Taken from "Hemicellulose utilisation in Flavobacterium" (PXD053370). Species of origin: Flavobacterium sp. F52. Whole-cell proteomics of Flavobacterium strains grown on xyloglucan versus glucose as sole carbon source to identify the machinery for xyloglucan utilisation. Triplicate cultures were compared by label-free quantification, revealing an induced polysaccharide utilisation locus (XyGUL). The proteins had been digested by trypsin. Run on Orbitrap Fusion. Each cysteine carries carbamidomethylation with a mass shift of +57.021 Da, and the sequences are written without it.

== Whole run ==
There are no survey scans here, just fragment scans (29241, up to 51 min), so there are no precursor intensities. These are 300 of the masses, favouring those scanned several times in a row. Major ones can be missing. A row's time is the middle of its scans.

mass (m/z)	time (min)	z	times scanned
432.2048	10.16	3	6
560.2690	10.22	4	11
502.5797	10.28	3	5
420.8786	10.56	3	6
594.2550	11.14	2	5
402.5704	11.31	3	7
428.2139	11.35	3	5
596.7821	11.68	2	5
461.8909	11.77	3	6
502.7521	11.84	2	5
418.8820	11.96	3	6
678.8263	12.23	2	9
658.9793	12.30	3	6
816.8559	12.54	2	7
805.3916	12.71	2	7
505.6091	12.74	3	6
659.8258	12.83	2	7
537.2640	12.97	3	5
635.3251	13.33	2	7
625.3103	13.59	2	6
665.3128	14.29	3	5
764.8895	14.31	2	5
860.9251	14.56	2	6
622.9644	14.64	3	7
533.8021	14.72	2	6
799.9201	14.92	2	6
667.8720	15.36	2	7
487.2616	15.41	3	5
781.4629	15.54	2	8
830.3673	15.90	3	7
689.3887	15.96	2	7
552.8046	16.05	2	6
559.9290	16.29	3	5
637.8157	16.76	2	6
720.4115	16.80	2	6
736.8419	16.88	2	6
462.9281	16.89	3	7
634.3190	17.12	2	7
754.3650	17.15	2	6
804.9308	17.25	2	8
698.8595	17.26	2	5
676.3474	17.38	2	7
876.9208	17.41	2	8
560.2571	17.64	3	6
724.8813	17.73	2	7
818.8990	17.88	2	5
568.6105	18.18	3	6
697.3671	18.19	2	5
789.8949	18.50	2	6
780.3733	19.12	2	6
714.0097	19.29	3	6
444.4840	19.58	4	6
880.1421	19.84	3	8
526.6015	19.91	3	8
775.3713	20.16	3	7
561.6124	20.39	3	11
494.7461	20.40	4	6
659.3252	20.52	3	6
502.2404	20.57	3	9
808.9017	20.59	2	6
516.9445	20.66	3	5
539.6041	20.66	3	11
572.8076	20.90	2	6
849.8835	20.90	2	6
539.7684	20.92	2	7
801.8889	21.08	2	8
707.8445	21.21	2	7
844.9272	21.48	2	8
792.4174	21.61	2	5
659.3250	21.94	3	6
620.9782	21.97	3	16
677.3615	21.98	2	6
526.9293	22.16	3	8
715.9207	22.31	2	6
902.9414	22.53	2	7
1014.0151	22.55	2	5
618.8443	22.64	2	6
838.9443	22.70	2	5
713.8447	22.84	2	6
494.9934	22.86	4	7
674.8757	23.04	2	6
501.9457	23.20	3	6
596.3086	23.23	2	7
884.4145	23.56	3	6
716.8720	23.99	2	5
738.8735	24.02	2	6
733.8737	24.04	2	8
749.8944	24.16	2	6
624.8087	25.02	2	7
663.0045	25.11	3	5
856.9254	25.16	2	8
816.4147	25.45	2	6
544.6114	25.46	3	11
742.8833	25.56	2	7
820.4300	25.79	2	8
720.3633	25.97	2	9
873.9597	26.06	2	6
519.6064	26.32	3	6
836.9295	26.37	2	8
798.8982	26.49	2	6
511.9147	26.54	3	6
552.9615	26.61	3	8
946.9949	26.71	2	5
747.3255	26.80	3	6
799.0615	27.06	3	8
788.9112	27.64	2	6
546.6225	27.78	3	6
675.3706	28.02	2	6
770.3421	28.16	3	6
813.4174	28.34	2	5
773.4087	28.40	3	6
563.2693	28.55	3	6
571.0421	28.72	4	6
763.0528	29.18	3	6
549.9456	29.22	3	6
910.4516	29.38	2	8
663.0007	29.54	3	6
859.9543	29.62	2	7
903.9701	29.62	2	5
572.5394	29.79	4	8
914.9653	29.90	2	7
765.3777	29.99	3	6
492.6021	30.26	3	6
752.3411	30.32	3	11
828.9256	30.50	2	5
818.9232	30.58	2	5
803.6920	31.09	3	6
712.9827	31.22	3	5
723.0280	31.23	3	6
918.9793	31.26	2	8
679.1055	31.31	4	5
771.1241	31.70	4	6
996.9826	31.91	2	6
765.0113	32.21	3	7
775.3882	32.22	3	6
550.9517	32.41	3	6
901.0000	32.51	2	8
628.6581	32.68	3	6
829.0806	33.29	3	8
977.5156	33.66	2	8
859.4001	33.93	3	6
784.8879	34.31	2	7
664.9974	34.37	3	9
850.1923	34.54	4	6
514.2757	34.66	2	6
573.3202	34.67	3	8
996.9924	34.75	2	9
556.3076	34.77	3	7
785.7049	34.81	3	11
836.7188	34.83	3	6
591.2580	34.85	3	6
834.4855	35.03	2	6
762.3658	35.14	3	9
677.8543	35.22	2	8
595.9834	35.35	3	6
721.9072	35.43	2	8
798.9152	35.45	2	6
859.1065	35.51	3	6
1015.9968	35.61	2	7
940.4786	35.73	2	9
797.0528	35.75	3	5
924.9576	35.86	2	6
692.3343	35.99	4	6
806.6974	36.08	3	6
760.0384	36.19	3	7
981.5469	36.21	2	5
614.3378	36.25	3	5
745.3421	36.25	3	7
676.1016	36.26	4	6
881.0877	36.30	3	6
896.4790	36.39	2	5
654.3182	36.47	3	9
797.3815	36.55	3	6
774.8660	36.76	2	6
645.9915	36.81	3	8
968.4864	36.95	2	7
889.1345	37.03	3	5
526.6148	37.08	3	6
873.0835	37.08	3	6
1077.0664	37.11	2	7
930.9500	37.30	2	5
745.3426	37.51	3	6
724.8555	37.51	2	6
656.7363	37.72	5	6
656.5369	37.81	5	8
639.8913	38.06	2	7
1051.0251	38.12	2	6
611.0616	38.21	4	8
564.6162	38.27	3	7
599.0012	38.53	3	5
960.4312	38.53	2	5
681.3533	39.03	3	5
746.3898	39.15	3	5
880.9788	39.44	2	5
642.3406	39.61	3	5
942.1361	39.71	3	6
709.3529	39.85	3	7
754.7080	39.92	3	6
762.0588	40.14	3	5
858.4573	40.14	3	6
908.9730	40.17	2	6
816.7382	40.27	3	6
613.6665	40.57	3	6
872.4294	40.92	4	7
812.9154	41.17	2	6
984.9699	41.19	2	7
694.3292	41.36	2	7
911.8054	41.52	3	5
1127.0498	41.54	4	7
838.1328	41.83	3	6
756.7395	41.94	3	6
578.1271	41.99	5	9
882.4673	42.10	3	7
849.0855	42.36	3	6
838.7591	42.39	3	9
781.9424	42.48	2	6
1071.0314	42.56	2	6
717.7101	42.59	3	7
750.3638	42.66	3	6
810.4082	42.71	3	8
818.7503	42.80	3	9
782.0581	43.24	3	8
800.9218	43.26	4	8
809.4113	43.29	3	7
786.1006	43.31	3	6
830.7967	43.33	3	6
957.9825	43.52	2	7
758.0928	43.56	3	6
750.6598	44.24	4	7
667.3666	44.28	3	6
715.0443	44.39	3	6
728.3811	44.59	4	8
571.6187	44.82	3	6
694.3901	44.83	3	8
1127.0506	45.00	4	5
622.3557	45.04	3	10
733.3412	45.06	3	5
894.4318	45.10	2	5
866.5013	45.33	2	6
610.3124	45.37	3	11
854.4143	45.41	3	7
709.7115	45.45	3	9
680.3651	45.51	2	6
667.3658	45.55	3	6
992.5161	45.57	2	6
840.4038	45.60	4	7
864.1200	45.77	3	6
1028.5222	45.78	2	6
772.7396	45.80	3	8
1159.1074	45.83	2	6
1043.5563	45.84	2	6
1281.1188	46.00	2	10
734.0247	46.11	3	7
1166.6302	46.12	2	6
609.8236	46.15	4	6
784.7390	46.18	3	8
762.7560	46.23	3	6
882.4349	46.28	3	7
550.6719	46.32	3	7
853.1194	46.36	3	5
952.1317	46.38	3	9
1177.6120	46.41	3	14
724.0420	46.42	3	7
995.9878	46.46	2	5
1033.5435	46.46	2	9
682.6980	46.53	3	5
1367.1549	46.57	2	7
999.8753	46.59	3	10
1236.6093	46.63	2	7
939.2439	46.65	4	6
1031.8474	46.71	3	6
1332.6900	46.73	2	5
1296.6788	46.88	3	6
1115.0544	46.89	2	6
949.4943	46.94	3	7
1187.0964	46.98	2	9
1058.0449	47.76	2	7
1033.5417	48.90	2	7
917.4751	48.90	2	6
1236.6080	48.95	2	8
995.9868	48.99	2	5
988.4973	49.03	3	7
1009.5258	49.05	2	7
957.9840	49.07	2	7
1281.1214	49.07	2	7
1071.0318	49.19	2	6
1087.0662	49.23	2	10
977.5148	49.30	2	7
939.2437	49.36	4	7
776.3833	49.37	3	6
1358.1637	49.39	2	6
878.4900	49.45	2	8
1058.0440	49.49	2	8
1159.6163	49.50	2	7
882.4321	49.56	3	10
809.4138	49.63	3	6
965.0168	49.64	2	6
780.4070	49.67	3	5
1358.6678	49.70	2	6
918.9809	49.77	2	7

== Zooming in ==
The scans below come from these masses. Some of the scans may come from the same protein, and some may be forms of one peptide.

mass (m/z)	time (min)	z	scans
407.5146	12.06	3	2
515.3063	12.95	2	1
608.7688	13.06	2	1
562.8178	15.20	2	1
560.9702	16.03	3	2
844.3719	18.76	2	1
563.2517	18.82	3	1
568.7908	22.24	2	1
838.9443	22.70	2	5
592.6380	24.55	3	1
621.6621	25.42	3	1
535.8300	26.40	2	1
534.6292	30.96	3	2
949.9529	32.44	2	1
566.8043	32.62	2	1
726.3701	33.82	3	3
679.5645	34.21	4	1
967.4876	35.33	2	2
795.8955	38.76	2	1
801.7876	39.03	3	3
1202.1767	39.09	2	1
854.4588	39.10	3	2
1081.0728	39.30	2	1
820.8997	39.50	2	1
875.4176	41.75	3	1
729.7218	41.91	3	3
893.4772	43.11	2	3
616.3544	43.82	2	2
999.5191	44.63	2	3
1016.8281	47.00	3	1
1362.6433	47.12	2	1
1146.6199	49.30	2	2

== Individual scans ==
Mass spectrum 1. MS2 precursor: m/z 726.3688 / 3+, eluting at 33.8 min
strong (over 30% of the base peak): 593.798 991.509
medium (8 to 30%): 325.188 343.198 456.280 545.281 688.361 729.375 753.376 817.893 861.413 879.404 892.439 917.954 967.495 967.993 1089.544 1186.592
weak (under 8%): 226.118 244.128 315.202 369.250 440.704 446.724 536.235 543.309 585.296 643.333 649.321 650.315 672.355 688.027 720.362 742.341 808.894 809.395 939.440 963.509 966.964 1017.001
Peak annotations:
y6: 742.341
y7: 879.404
y9: 1089.544
y9++: 545.281
y10: 1186.592
y10++: 593.798
y11++: 643.333
y13++: 753.376
y14++: 817.893
y15++: 861.413
y16++: 917.954
y17++: 967.495
y18+++: 688.027
b2: 244.128
b3: 343.198
b4: 456.280
b5: 543.309
b6: 672.355
b7: 729.375
b8: 892.439
b8++: 446.724
b9: 991.509
y14-H2O++: 808.894
b2-H2O: 226.118
b3-H2O: 325.188
a3: 315.202
a9: 963.509
precursor-H2O+++: 720.362
y18+++ iso1: 688.361
y14-H2O++ iso1: 809.395
y17++ iso1: 967.993
ID: DKVISEGYVPPIHDFTMTK [confident, 99%]
From: DoxX (BB050_04323, A0AAC9GLN4, Flavobacterium anhuiense)

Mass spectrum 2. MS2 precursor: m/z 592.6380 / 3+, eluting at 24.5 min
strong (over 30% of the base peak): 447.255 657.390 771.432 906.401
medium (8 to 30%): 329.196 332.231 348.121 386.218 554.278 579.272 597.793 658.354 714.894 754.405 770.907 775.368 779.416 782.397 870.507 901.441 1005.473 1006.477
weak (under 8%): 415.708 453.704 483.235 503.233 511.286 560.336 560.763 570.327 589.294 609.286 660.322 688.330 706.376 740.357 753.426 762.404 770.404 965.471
Peak annotations:
y3: 332.231
y4: 447.255
y5: 560.336
y6: 657.390
y6++: 329.196
y7: 771.432
y7++: 386.218
y8: 870.507
y12++: 658.354
y13++: 714.894
y14++: 779.416
b3: 348.121
b5: 589.294
b7: 775.368
b8: 906.401
b8++: 453.704
b9: 1005.473
b9++: 503.233
y7-NH3: 754.405
y13-NH3++: 706.376
y14-H2O++: 770.404
y14-NH3++: 770.907
internal PLN(deam)GK: 511.286
b9 iso1: 1006.477
ID: SMELKGEMVNPLN(deam)GKK [likely, 75%]

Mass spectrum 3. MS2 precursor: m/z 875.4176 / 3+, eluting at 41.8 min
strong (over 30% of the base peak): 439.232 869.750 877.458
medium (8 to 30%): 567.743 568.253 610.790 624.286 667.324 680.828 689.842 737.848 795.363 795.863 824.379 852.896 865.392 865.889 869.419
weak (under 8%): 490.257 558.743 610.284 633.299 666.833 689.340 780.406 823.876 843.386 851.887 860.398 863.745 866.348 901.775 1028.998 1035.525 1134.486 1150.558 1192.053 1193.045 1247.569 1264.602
Peak annotations:
y4: 568.253
y5: 667.324
y6: 780.406
y7: 877.458
y7++: 439.232
y9: 1035.525
y10: 1150.558
y11: 1264.602
y12++: 689.340
y20++: 1192.053
b9: 1134.486
b9++: 567.743
b10: 1247.569
b10++: 624.286
b11++: 680.828
b12++: 737.848
b13++: 795.363
b14++: 823.876
b18++: 1028.998
b9-H2O++: 558.743
b15-H2O++: 865.392
b15-NH3++: 865.889
precursor-H2O+++: 869.419
precursor-NH3+++: 869.750
y12++ iso1: 689.842
b13++ iso1: 795.863
b14++ iso1: 824.379
ID: LQDYNHFSEIINDGTPIVMFDR [confident, 99%]
From: Periplasmic binding protein/LacI transcriptional regulator (NU08_3787, A0A444VU81, Flavobacterium anhuiense)

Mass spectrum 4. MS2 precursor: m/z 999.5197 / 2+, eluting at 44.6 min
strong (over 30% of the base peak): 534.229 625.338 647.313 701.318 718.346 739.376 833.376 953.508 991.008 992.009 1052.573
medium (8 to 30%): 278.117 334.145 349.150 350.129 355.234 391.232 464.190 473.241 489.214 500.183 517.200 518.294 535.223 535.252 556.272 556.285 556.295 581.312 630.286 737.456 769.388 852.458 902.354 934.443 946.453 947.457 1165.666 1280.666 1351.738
Peak annotations:
y3: 391.232
y5: 625.338
y6: 739.376
y7: 852.458
y8: 953.508
y9: 1052.573
y10: 1165.666
y11: 1280.666
y12: 1351.738
b2: 278.117
b3: 349.150
b5: 534.229
b6: 647.313
b7: 718.346
b8: 833.376
b9: 946.453
b5-NH3: 517.200
b6-NH3: 630.286
b7-NH3: 701.318
precursor-NH3++: 991.008
ID: YNANALADIVTLNYAMLK [confident, 99%]

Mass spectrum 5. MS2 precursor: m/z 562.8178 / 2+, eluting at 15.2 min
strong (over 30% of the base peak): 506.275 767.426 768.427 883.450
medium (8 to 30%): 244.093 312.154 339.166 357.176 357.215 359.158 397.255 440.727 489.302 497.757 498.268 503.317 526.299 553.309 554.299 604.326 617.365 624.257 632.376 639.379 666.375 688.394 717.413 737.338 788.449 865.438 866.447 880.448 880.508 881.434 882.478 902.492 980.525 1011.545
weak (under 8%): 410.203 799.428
Peak annotations:
y3: 397.255
y4: 526.299
y5: 639.379
y6: 768.427
y7: 883.450
y8: 1011.545
y8++: 506.275
b3: 357.215
b7: 865.438
y8-NH3++: 497.757
precursor-NH3++: 554.299
b7 iso1: 866.447
ID: LKDELEHLK [confident, 99%]
From: Transcription elongation factor GreA (greA, A0A1G5AN50, Flavobacterium anhuiense)

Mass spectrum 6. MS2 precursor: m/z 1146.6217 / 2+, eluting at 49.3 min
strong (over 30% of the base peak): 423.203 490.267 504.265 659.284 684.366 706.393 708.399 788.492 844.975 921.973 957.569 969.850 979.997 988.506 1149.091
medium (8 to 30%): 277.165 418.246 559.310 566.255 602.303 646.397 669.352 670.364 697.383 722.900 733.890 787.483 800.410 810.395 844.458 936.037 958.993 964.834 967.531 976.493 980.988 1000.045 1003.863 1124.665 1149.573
Peak annotations:
y11: 957.569
b3: 423.203
b6: 706.393
ID: FFQIGIAEANMIGIAAGLTIGGK [possible, 60%]
From: Transketolase, central region (NU08_3296, A0A444VW95, Flavobacterium anhuiense), if the peptide is right

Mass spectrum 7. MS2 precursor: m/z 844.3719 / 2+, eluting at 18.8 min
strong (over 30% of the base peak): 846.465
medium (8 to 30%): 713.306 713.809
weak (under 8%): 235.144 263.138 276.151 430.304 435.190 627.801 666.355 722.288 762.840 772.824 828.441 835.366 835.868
Peak annotations:
y5: 666.355
y12++: 713.306
y13++: 762.840
b2: 263.138
b4: 435.190
a2: 235.144
precursor-H2O++: 835.366
precursor-NH3++: 835.868
y12++ iso1: 713.809
ID: YVGDDDDEIRYEAK [probable, 90%]

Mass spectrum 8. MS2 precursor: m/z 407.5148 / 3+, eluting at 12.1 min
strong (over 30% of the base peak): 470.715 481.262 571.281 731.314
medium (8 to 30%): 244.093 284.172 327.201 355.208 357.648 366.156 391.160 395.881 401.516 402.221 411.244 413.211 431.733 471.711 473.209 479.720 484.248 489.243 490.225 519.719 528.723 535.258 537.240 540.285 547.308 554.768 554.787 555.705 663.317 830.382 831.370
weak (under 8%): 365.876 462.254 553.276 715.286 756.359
Peak annotations:
y2: 284.172
y3: 355.208
y4: 484.248
y5: 571.281
y6: 731.314
y6++: 366.156
y7: 830.382
y8++: 479.720
y9++: 537.240
b3: 391.160
b4: 490.225
y5-H2O: 553.276
y6-NH3++: 357.648
y8-H2O++: 470.715
b4-NH3: 473.209
b9-H2O++: 528.723
precursor-H2O+++: 401.516
internal DQ: 244.093
ID: FDQVCSEAHK [confident, 99%]

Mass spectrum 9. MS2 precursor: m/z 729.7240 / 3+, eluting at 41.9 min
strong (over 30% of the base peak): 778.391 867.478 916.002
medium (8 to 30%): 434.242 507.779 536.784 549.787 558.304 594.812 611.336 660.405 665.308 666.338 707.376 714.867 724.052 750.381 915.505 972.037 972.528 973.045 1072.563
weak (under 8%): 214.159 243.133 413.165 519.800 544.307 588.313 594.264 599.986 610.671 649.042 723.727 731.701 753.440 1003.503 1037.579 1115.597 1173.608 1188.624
Peak annotations:
y6: 660.405
y10: 1072.563
y10++: 536.784
y11: 1173.608
b7: 753.440
b8: 867.478
b8++: 434.242
b9++: 507.779
b10: 1115.597
b10++: 558.304
b10-NH3++: 549.787
precursor-H2O+++: 723.727
precursor-NH3+++: 724.052
internal PADE: 413.165
ID: FGRPVVPNFTPADEPFVIGK [probable, 90%]
From: a variant or close relative of Transketolase, central region (NU08_3296, A0A444VW95, Flavobacterium anhuiense)

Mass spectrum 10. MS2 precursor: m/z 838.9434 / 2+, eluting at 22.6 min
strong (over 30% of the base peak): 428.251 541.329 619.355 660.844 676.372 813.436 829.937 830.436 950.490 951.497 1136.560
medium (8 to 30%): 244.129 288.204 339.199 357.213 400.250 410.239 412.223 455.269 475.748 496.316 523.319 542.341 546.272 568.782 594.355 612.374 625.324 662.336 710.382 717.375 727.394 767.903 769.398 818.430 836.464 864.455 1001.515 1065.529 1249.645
Peak annotations:
y2: 288.204
y5: 619.355
y6: 676.372
y7: 813.436
y8: 950.490
y8++: 475.748
y9: 1065.529
y10: 1136.560
y10++: 568.782
y11: 1249.645
y11++: 625.324
y12++: 660.844
y13++: 717.375
y14++: 767.903
b3: 244.129
b4: 357.213
b5: 428.251
b6: 541.329
b7: 612.374
b8: 727.394
b9: 864.455
b10: 1001.515
b4-H2O: 339.199
b5-H2O: 410.239
b6-H2O: 523.319
b7-H2O: 594.355
a9: 836.464
precursor-H2O++: 829.937
precursor-NH3++: 830.436
y8 iso1: 951.497
ID: AATIALADHHGPAYLR [confident, 99%]
From: Transketolase, central region (NU08_3296, A0A444VW95, Flavobacterium anhuiense)

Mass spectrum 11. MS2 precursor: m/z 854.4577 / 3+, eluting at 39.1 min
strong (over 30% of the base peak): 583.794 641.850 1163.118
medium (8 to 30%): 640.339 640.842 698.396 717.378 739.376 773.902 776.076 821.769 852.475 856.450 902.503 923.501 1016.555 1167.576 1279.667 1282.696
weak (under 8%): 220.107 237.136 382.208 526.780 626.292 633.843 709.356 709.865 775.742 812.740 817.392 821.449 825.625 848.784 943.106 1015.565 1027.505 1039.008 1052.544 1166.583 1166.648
Peak annotations:
y12: 1282.696
y12++: 641.850
y13++: 698.396
y21++: 1163.118
b2: 237.136
b5: 626.292
b6: 739.376
b7: 852.475
b8: 923.501
b9: 1052.544
b9++: 526.780
b10: 1166.583
b10++: 583.794
b11: 1279.667
b11++: 640.339
b13++: 717.378
b14++: 773.902
b19++: 1039.008
precursor-NH3+++: 848.784
internal NLPG: 382.208
b11++ iso1: 640.842
b10 iso1: 1167.576
ID: VHPEYILAENLPGINSVDDIKPK [confident, 99%]

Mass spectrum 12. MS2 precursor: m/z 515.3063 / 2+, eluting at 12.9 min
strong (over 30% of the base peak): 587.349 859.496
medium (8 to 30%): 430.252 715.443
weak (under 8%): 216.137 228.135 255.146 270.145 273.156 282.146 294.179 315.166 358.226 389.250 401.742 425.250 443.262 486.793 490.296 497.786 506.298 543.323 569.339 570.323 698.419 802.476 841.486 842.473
Peak annotations:
y3: 389.250
y4: 490.296
y5: 587.349
y5++: 294.179
y6: 715.443
y6++: 358.226
y7: 802.476
y7++: 401.742
y8: 859.496
y8++: 430.252
y9++: 486.793
b3: 228.135
b4: 315.166
b5: 443.262
y5-H2O: 569.339
y5-NH3: 570.323
y6-NH3: 698.419
y8-H2O: 841.486
y8-NH3: 842.473
b5-H2O: 425.250
precursor-H2O++: 506.298
internal GSK-H2O: 255.146
internal GSK: 273.156
ID: GLGSKPTTLR [confident, 99%]

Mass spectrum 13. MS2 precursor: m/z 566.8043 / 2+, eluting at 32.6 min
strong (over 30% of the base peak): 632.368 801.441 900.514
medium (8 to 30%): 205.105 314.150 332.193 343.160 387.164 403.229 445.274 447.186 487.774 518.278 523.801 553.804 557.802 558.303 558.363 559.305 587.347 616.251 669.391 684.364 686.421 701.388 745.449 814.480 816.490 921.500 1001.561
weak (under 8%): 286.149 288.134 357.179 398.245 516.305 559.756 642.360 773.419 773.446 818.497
Peak annotations:
y3: 332.193
y4: 445.274
y5: 558.363
y6: 686.421
y7: 801.441
y8: 900.514
y9: 1001.561
b4: 447.186
y6-NH3: 669.391
b3-H2O: 314.150
precursor-H2O++: 557.802
internal VDQ: 343.160
internal DQI: 357.179
ID: MTVDQILNAK [confident, 99%]

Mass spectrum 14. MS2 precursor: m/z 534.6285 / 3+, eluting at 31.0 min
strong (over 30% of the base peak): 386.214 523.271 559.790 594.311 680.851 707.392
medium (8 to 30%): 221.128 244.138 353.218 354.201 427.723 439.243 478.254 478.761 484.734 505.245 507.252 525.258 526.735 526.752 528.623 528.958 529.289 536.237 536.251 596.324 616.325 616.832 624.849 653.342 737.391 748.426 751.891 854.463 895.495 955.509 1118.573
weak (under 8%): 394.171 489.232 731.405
Peak annotations:
y3: 386.214
y4: 523.271
y5: 594.311
y6: 707.392
y6++: 354.201
y7: 854.463
y8: 955.509
y8++: 478.254
y9: 1118.573
y9++: 559.790
y10++: 616.325
y11++: 680.851
y12++: 737.391
b6: 748.426
b7: 895.495
b3-H2O: 353.218
b6-NH3: 731.405
b7-H2O++: 439.243
precursor-H2O+++: 528.623
precursor-NH3+++: 528.958
precursor-NH3+++ iso1: 529.289
ID: KLEIYTFIAHPNR [confident, 99%]

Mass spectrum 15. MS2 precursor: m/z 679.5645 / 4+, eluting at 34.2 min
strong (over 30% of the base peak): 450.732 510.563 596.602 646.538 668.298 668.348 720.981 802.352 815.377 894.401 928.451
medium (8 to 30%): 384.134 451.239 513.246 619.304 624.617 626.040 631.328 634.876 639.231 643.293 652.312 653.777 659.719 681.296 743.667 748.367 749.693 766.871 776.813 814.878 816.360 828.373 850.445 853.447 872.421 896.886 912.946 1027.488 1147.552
Peak annotations:
y14++: 894.401
y14+++: 596.602
b6: 815.377
b7: 928.451
internal PYTKE: 619.304
ID: FFDKYNIPYTKEEFEEHMYGK [possible, 60%]
From: HAD family hydrolase (NU08_0952, A0A444W3B6, Flavobacterium anhuiense), if the peptide is right

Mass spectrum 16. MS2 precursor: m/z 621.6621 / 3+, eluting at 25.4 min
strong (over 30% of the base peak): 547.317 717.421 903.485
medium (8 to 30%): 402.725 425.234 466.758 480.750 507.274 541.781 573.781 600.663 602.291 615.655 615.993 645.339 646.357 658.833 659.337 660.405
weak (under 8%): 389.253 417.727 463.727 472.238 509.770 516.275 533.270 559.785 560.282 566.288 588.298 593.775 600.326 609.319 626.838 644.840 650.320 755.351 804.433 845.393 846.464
Peak annotations:
y3: 389.253
y5: 547.317
y6: 660.405
y7: 717.421
y8: 846.464
y9: 903.485
y10++: 516.275
y11++: 609.319
b4: 533.270
b5: 646.357
b7++: 480.750
b9++: 573.781
b10++: 602.291
b11++: 658.833
y10-H2O++: 507.274
b7-NH3++: 472.238
b10-NH3++: 593.775
b11-NH3++: 650.320
precursor-CH4SO+++: 600.326
precursor-H2O+++: 615.655
precursor-CH4SO+++ iso1: 600.663
precursor-H2O+++ iso1: 615.993
b11++ iso1: 659.337
ID: KKEM(ox)IWQGEGIGTLTR [confident, 99%]
From: Putative lipoprotein (BB050_00696, A0A444W1B8, Flavobacterium anhuiense)

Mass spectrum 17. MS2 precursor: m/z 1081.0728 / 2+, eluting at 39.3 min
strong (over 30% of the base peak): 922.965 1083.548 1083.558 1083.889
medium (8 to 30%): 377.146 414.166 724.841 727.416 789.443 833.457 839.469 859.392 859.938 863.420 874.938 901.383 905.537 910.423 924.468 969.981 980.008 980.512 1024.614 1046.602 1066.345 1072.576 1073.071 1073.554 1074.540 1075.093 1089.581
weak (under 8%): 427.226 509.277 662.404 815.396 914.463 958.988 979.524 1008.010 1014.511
Peak annotations:
y7: 789.443
y10: 1072.576
b7: 727.416
b10: 1089.581
b17++: 922.965
b18++: 979.524
b19++: 1008.010
b17-NH3++: 914.463
ID: FGRPVVANFTPADEPFVIGK [probable, 90%]
From: Transketolase, central region (NU08_3296, A0A444VW95, Flavobacterium anhuiense)

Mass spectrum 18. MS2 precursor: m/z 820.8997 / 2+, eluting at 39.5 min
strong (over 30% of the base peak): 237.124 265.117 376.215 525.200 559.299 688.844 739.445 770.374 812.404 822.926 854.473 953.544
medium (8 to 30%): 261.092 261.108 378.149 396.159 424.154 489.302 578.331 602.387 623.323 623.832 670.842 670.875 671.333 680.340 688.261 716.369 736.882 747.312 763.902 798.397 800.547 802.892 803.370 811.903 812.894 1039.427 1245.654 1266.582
Peak annotations:
y4: 376.215
y5: 489.302
y6: 602.387
y7: 739.445
y8: 854.473
y9: 953.544
y11: 1245.654
y11++: 623.323
y12++: 688.844
y13++: 770.374
b2: 265.117
b3: 396.159
b4: 525.200
b5: 688.261
b8: 1039.427
y12-NH3++: 680.340
b3-H2O: 378.149
a2: 237.124
precursor-H2O++: 811.903
internal ME: 261.092
internal YME: 424.154
ID: TYMEYVDHLIATGK [confident, 99%]

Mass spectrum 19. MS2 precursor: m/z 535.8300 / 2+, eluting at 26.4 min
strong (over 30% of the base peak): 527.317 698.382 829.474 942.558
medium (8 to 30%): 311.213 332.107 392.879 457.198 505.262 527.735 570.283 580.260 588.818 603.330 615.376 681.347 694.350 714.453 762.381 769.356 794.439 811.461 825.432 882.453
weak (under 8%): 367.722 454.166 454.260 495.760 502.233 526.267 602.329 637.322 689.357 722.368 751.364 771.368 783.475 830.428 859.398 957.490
Peak annotations:
y5: 615.376
y6: 714.453
y7: 829.474
y8: 942.558
b6: 698.382
b7: 811.461
b6-NH3: 681.347
b7-NH3: 794.439
b8-NH3++: 454.260
a7: 783.475
precursor-NH3++: 527.317
ID: KIDVQNLIK [confident, 99%]
From: HTH-type transcriptional regulator Xre (xre_1, A0A1G5K861, Flavobacterium anhuiense)

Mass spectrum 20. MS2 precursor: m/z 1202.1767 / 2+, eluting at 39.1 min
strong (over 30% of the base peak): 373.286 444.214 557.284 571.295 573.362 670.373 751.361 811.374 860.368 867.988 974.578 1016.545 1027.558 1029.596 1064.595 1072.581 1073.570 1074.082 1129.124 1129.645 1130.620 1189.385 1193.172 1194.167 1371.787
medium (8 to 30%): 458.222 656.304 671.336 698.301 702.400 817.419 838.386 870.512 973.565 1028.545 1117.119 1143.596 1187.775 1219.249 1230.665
Peak annotations:
y3: 373.286
y5: 573.362
y6: 702.400
y7: 817.419
y9: 1027.558
y17++: 973.565
y20++: 1117.119
b5: 458.222
b6: 557.284
b7: 670.373
b20++: 1072.581
b21++: 1129.124
y19-H2O++: 1064.595
b10-H2O: 1016.545
b12-H2O: 1230.665
precursor-H2O++: 1193.172
ID: GISAEVINIHTIKPLDEEAILK [confident, 99%]
From: Transketolase, central region (NU08_3296, A0A444VW95, Flavobacterium anhuiense)

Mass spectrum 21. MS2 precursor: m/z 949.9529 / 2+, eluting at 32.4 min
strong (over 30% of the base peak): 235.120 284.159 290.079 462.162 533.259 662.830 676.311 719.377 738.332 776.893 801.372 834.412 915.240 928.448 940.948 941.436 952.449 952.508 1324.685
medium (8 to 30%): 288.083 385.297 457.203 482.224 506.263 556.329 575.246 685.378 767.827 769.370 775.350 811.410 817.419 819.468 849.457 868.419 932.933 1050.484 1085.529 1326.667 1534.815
Peak annotations:
y6: 769.370
y11: 1324.685
y11++: 662.830
y12++: 719.377
y13++: 776.893
b4: 462.162
b5: 575.246
b8-H2O: 868.419
precursor-H2O++: 940.948
precursor-NH3++: 941.436
ID: TMNDLPTLMLHNDQQK [probable, 90%]

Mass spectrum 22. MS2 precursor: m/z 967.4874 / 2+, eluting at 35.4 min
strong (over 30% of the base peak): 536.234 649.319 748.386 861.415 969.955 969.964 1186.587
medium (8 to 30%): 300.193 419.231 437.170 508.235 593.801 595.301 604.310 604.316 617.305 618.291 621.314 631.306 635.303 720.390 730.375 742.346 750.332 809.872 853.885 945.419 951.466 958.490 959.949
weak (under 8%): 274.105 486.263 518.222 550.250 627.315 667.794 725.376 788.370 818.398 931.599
Against scan 1, this peptide measures about 243.12 Da lighter. Shared peaks include that scan's y6, y10, y10++ and y15++. Shifted by that mass: that scan's b5 to 300.193 (b3 here), b7 to 486.263 (b5 here), b8 to 649.319 (b6 here), b9 to 748.386 (b7 here).
Peak annotations:
y5: 627.315
y6: 742.346
y10: 1186.587
y10++: 593.801
y15++: 861.415
b3: 300.193
b5: 486.263
b6: 649.319
b7: 748.386
b6-H2O: 631.306
b7-H2O: 730.375
a7: 720.390
precursor-H2O++: 958.490
internal SEG: 274.105
internal SEGY: 437.170
ID: VISEGYVPPIHDFTMTK [probable, 90%]
From: DoxX (BB050_04323, A0AAC9GLN4, Flavobacterium anhuiense)

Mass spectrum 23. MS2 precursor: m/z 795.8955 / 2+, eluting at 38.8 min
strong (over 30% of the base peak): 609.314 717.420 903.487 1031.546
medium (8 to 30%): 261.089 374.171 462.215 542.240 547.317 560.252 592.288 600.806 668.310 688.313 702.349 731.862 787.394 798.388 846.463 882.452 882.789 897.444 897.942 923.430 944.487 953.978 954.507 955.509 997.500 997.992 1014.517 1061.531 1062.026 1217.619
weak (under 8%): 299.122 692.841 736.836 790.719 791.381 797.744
Against scan 16, this peptide measures about 272.19 Da lighter. Shared peaks include that scan's y5, y7, y8, y9 and y11++. Moved by the same mass: scan 16's b4 to 261.089 (b2 here), b5 to 374.171 (b3 here).
Peak annotations:
y5: 547.317
y7: 717.420
y8: 846.463
y9: 903.487
y10: 1031.546
y11: 1217.619
y11++: 609.314
b2: 261.089
b3: 374.171
b4: 560.252
b5: 688.313
y10-NH3: 1014.517
y11-NH3++: 600.806
b4-H2O: 542.240
ID: EMIWQGEGIGTLTR [confident, 99%]
From: Putative lipoprotein (BB050_00696, A0A444W1B8, Flavobacterium anhuiense)

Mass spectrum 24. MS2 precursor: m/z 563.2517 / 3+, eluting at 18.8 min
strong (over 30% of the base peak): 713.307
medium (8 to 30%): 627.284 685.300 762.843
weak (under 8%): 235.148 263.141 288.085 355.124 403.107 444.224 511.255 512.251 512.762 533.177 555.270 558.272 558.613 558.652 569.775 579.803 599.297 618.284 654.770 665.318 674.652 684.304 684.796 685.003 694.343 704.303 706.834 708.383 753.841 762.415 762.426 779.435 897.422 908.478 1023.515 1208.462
The same neutral mass as scan 7, in a different charge state and at about the same time. Shared peaks include scan 7's b2, y12++ and y13++.
Peak annotations:
y6: 779.435
y7: 908.478
y8: 1023.515
y8++: 512.251
y9++: 569.775
y10++: 627.284
y11++: 684.796
y12++: 713.307
y13++: 762.843
b2: 263.141
y6-NH3: 762.415
y10-H2O++: 618.284
y12-H2O++: 704.303
y13-H2O++: 753.841
a2: 235.148
internal GDDD: 403.107
y11++ iso1: 685.300
ID: YVGDDDDEIRYEAK [confident, 99%]

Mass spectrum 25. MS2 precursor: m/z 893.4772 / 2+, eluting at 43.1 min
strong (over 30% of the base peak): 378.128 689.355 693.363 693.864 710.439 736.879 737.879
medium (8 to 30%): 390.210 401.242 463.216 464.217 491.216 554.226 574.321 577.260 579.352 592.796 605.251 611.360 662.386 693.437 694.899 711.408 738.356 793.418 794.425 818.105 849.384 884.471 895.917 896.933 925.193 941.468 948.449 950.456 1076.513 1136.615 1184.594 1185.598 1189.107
Peak annotations:
y4: 390.210
y6: 574.321
y7: 689.355
y8: 849.384
y9: 948.449
y10: 1076.513
y13++: 693.363
y14++: 736.879
y15++: 793.418
b4: 401.242
b7: 710.439
precursor-H2O++: 884.471
y13++ iso1: 693.864
ID: SLLSPIVQVCDAISGAR [confident, 99%]

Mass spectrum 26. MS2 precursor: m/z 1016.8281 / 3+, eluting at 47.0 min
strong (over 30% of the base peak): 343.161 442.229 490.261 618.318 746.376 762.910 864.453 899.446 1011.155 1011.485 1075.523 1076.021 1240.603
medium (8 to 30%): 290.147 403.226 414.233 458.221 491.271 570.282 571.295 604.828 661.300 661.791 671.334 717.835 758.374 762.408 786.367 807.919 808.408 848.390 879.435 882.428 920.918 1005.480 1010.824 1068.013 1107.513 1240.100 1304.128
Peak annotations:
y2: 290.147
y3: 403.226
y4: 490.261
y5: 618.318
y6: 746.376
y12++: 717.835
y15++: 920.918
y18++: 1075.523
y21++: 1240.100
y22++: 1304.128
b3: 343.161
b4: 442.229
b5: 570.282
b6: 671.334
b7: 786.367
b8: 899.446
a4: 414.233
precursor-H2O+++: 1010.824
precursor-NH3+++: 1011.155
internal QTDI: 458.221
precursor-NH3+++ iso1: 1011.485
y18++ iso1: 1076.021
ID: DLNVQTDIPVIFCVLTDNNMQQSIDR [confident, 99%]
From: 6,7-dimethyl-8-ribityllumazine synthase (ribH, A0AAC9GJR7, Flavobacterium anhuiense)

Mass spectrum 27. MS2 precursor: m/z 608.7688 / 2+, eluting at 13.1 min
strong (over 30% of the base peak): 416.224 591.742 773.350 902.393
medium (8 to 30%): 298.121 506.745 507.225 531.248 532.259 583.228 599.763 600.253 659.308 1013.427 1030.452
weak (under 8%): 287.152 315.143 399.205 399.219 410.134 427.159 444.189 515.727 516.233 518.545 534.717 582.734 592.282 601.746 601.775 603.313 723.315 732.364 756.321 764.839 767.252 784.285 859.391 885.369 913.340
Peak annotations:
y4: 416.224
y5: 531.248
y6: 659.308
y7: 773.350
y8: 902.393
y9: 1030.452
y9++: 515.727
b2: 315.143
b3: 444.189
y7-NH3: 756.321
y8-NH3: 885.369
y9-NH3: 1013.427
b2-NH3: 298.121
b3-NH3: 427.159
b6-NH3: 784.285
a2: 287.152
precursor-H2O++: 599.763
precursor-NH3++: 600.253
ID: WQENQDPSGR [confident, 99%]

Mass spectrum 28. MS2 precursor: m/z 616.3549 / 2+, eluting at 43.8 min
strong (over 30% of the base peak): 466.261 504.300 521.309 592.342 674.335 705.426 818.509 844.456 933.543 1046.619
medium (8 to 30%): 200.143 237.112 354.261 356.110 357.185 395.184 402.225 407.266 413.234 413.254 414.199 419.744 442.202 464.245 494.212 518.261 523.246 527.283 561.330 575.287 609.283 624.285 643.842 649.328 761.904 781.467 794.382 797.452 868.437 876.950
Peak annotations:
y3: 407.266
y4: 521.309
y5: 592.342
y6: 705.426
y7: 818.509
y8: 933.543
y9: 1046.619
b4: 414.199
b5: 527.283
ID: ANLDLIANFLK [confident, 99%]
From: HAD family hydrolase (NU08_0952, A0A444W3B6, Flavobacterium anhuiense)

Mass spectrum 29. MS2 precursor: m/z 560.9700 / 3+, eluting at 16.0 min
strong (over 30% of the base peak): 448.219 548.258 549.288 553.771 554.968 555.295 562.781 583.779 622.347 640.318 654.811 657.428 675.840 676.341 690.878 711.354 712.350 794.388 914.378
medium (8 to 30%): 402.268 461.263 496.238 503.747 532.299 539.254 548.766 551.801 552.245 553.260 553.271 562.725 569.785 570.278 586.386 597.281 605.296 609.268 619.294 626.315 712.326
Peak annotations:
y4: 402.268
y6: 586.386
y7: 657.428
y13++: 622.347
y14++: 690.878
b7: 609.268
b9: 794.388
b10++: 448.219
b12++: 548.258
b13++: 583.779
b14++: 640.318
b15++: 675.840
b16++: 711.354
b12-H2O++: 539.254
precursor-H2O+++: 554.968
precursor-NH3+++: 555.295
b15++ iso1: 676.341
ID: SGGVHGNKGTEAAIAAIK [confident, 99%]
From: 6,7-dimethyl-8-ribityllumazine synthase (ribH, A0AAC9GJR7, Flavobacterium anhuiense)

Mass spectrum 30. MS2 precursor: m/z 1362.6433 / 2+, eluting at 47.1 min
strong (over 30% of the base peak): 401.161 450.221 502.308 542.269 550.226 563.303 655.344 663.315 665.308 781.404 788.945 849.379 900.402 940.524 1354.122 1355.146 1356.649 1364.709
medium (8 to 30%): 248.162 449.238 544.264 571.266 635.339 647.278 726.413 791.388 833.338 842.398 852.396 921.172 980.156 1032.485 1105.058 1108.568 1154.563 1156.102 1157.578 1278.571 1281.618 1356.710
Peak annotations:
y4: 450.221
y5: 563.303
y7: 781.404
b5: 550.226
b6: 663.315
b8: 849.379
precursor-NH3++: 1354.122
ID: TPMGYLGEPSDIADAVYYFALSESK [probable, 90%]
From: Short-chain dehydrogenase/reductase SDR (NU08_4281, A0A444VT70, Flavobacterium anhuiense)

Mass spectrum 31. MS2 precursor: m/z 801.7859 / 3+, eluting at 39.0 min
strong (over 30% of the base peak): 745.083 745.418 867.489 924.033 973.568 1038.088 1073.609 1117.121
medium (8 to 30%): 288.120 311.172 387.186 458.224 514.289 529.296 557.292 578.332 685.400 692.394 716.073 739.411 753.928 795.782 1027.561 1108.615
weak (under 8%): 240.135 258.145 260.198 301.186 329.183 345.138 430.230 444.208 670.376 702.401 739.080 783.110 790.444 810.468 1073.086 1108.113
The same neutral mass as scan 20, in a different charge state and at about the same time. Shared peaks include that scan's b5, b6, b7, y6, y9, y17++ and y20++.
Peak annotations:
y2: 260.198
y6: 702.401
y9: 1027.561
y9++: 514.289
y10++: 578.332
y12++: 685.400
y13++: 753.928
y14++: 810.468
y15++: 867.489
y16++: 924.033
y17++: 973.568
y18++: 1038.088
y19++: 1073.609
y19+++: 716.073
y20++: 1117.121
y20+++: 745.083
b3: 258.145
b4: 329.183
b5: 458.224
b6: 557.292
b7: 670.376
y13-NH3++: 745.418
y20-H2O++: 1108.113
y20-NH3++: 1108.615
b3-H2O: 240.135
b4-H2O: 311.172
a4: 301.186
a5: 430.230
a6: 529.296
precursor-H2O+++: 795.782
internal SAE: 288.120
internal SAEV: 387.186
ID: GISAEVINIHTIKPLDEEAILK [confident, 99%]
From: Transketolase, central region (NU08_3296, A0A444VW95, Flavobacterium anhuiense)

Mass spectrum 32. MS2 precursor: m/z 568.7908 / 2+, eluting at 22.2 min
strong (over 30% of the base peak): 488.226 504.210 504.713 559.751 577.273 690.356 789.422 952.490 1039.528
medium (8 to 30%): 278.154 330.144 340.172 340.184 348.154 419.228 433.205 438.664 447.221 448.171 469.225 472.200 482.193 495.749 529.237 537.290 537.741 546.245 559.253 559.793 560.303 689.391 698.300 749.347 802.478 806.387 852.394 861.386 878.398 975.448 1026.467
Peak annotations: no assignments
ID: no peptide assigned

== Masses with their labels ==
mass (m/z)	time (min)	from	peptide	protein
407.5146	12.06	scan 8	FDQVCSEAHK	-
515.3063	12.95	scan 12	GLGSKPTTLR	-
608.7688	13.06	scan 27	WQENQDPSGR	-
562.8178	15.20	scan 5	LKDELEHLK	greA
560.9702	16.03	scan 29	SGGVHGNKGTEAAIAAIK	ribH
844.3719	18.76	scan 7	YVGDDDDEIRYEAK	-
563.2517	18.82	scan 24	YVGDDDDEIRYEAK	-
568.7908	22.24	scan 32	unknown	-
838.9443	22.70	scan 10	AATIALADHHGPAYLR	Transketolase, central region (A0A444VW95)
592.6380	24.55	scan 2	SMELKGEMVNPLN(deam)GKK (uncertain)	-
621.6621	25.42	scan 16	KKEM(ox)IWQGEGIGTLTR	Putative lipoprotein (A0A444W1B8)
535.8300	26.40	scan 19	KIDVQNLIK	HTH-type transcriptional regulator Xre (A0A1G5K861)
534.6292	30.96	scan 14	KLEIYTFIAHPNR	-
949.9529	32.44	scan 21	TMNDLPTLMLHNDQQK	-
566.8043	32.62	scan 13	MTVDQILNAK	-
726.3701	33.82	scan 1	DKVISEGYVPPIHDFTMTK	DoxX (A0AAC9GLN4)
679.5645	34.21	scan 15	FFDKYNIPYTKEEFEEHMYGK (uncertain)	HAD family hydrolase (A0A444W3B6), if the peptide is right
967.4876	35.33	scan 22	VISEGYVPPIHDFTMTK	DoxX (A0AAC9GLN4)
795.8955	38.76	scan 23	EMIWQGEGIGTLTR	Putative lipoprotein (A0A444W1B8)
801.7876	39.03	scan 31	GISAEVINIHTIKPLDEEAILK	Transketolase, central region (A0A444VW95)
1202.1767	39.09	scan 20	GISAEVINIHTIKPLDEEAILK	Transketolase, central region (A0A444VW95)
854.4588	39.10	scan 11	VHPEYILAENLPGINSVDDIKPK	-
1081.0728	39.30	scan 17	FGRPVVANFTPADEPFVIGK	Transketolase, central region (A0A444VW95)
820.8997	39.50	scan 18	TYMEYVDHLIATGK	-
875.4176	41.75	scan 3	LQDYNHFSEIINDGTPIVMFDR	Periplasmic binding protein/LacI transcriptional regulator (A0A444VU81)
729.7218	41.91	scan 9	FGRPVVPNFTPADEPFVIGK	a variant or close relative of Transketolase, central region (A0A444VW95)
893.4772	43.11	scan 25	SLLSPIVQVCDAISGAR	-
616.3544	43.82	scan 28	ANLDLIANFLK	HAD family hydrolase (A0A444W3B6)
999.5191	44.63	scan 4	YNANALADIVTLNYAMLK	-
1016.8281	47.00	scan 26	DLNVQTDIPVIFCVLTDNNMQQSIDR	ribH
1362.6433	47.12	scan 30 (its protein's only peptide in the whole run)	TPMGYLGEPSDIADAVYYFALSESK	Short-chain dehydrogenase/reductase SDR (A0A444VT70) (rests on one peptide)
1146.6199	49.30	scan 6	FFQIGIAEANMIGIAAGLTIGGK (uncertain)	Transketolase, central region (A0A444VW95), if the peptide is right

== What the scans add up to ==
- Scans 1 and 22: 2 peptides of DoxX (BB050_04323, A0AAC9GLN4, Flavobacterium anhuiense). These scans cover residues 236-254 of its 366 residues.
- Scans 9, 10, 17, 20 and 31: 4 peptides of Transketolase, central region (NU08_3296, A0A444VW95, Flavobacterium anhuiense) or of its close relatives. Scan 6 may belong here too.
- Scans 16 and 23: 2 peptides of Putative lipoprotein (BB050_00696, A0A444W1B8, Flavobacterium anhuiense). These scans cover residues 138-153 of its 178 residues.
- Scans 26 and 29: 2 peptides of 6,7-dimethyl-8-ribityllumazine synthase (ribH, A0AAC9GJR7, Flavobacterium anhuiense). These scans cover residues 111-154 of its 190 residues.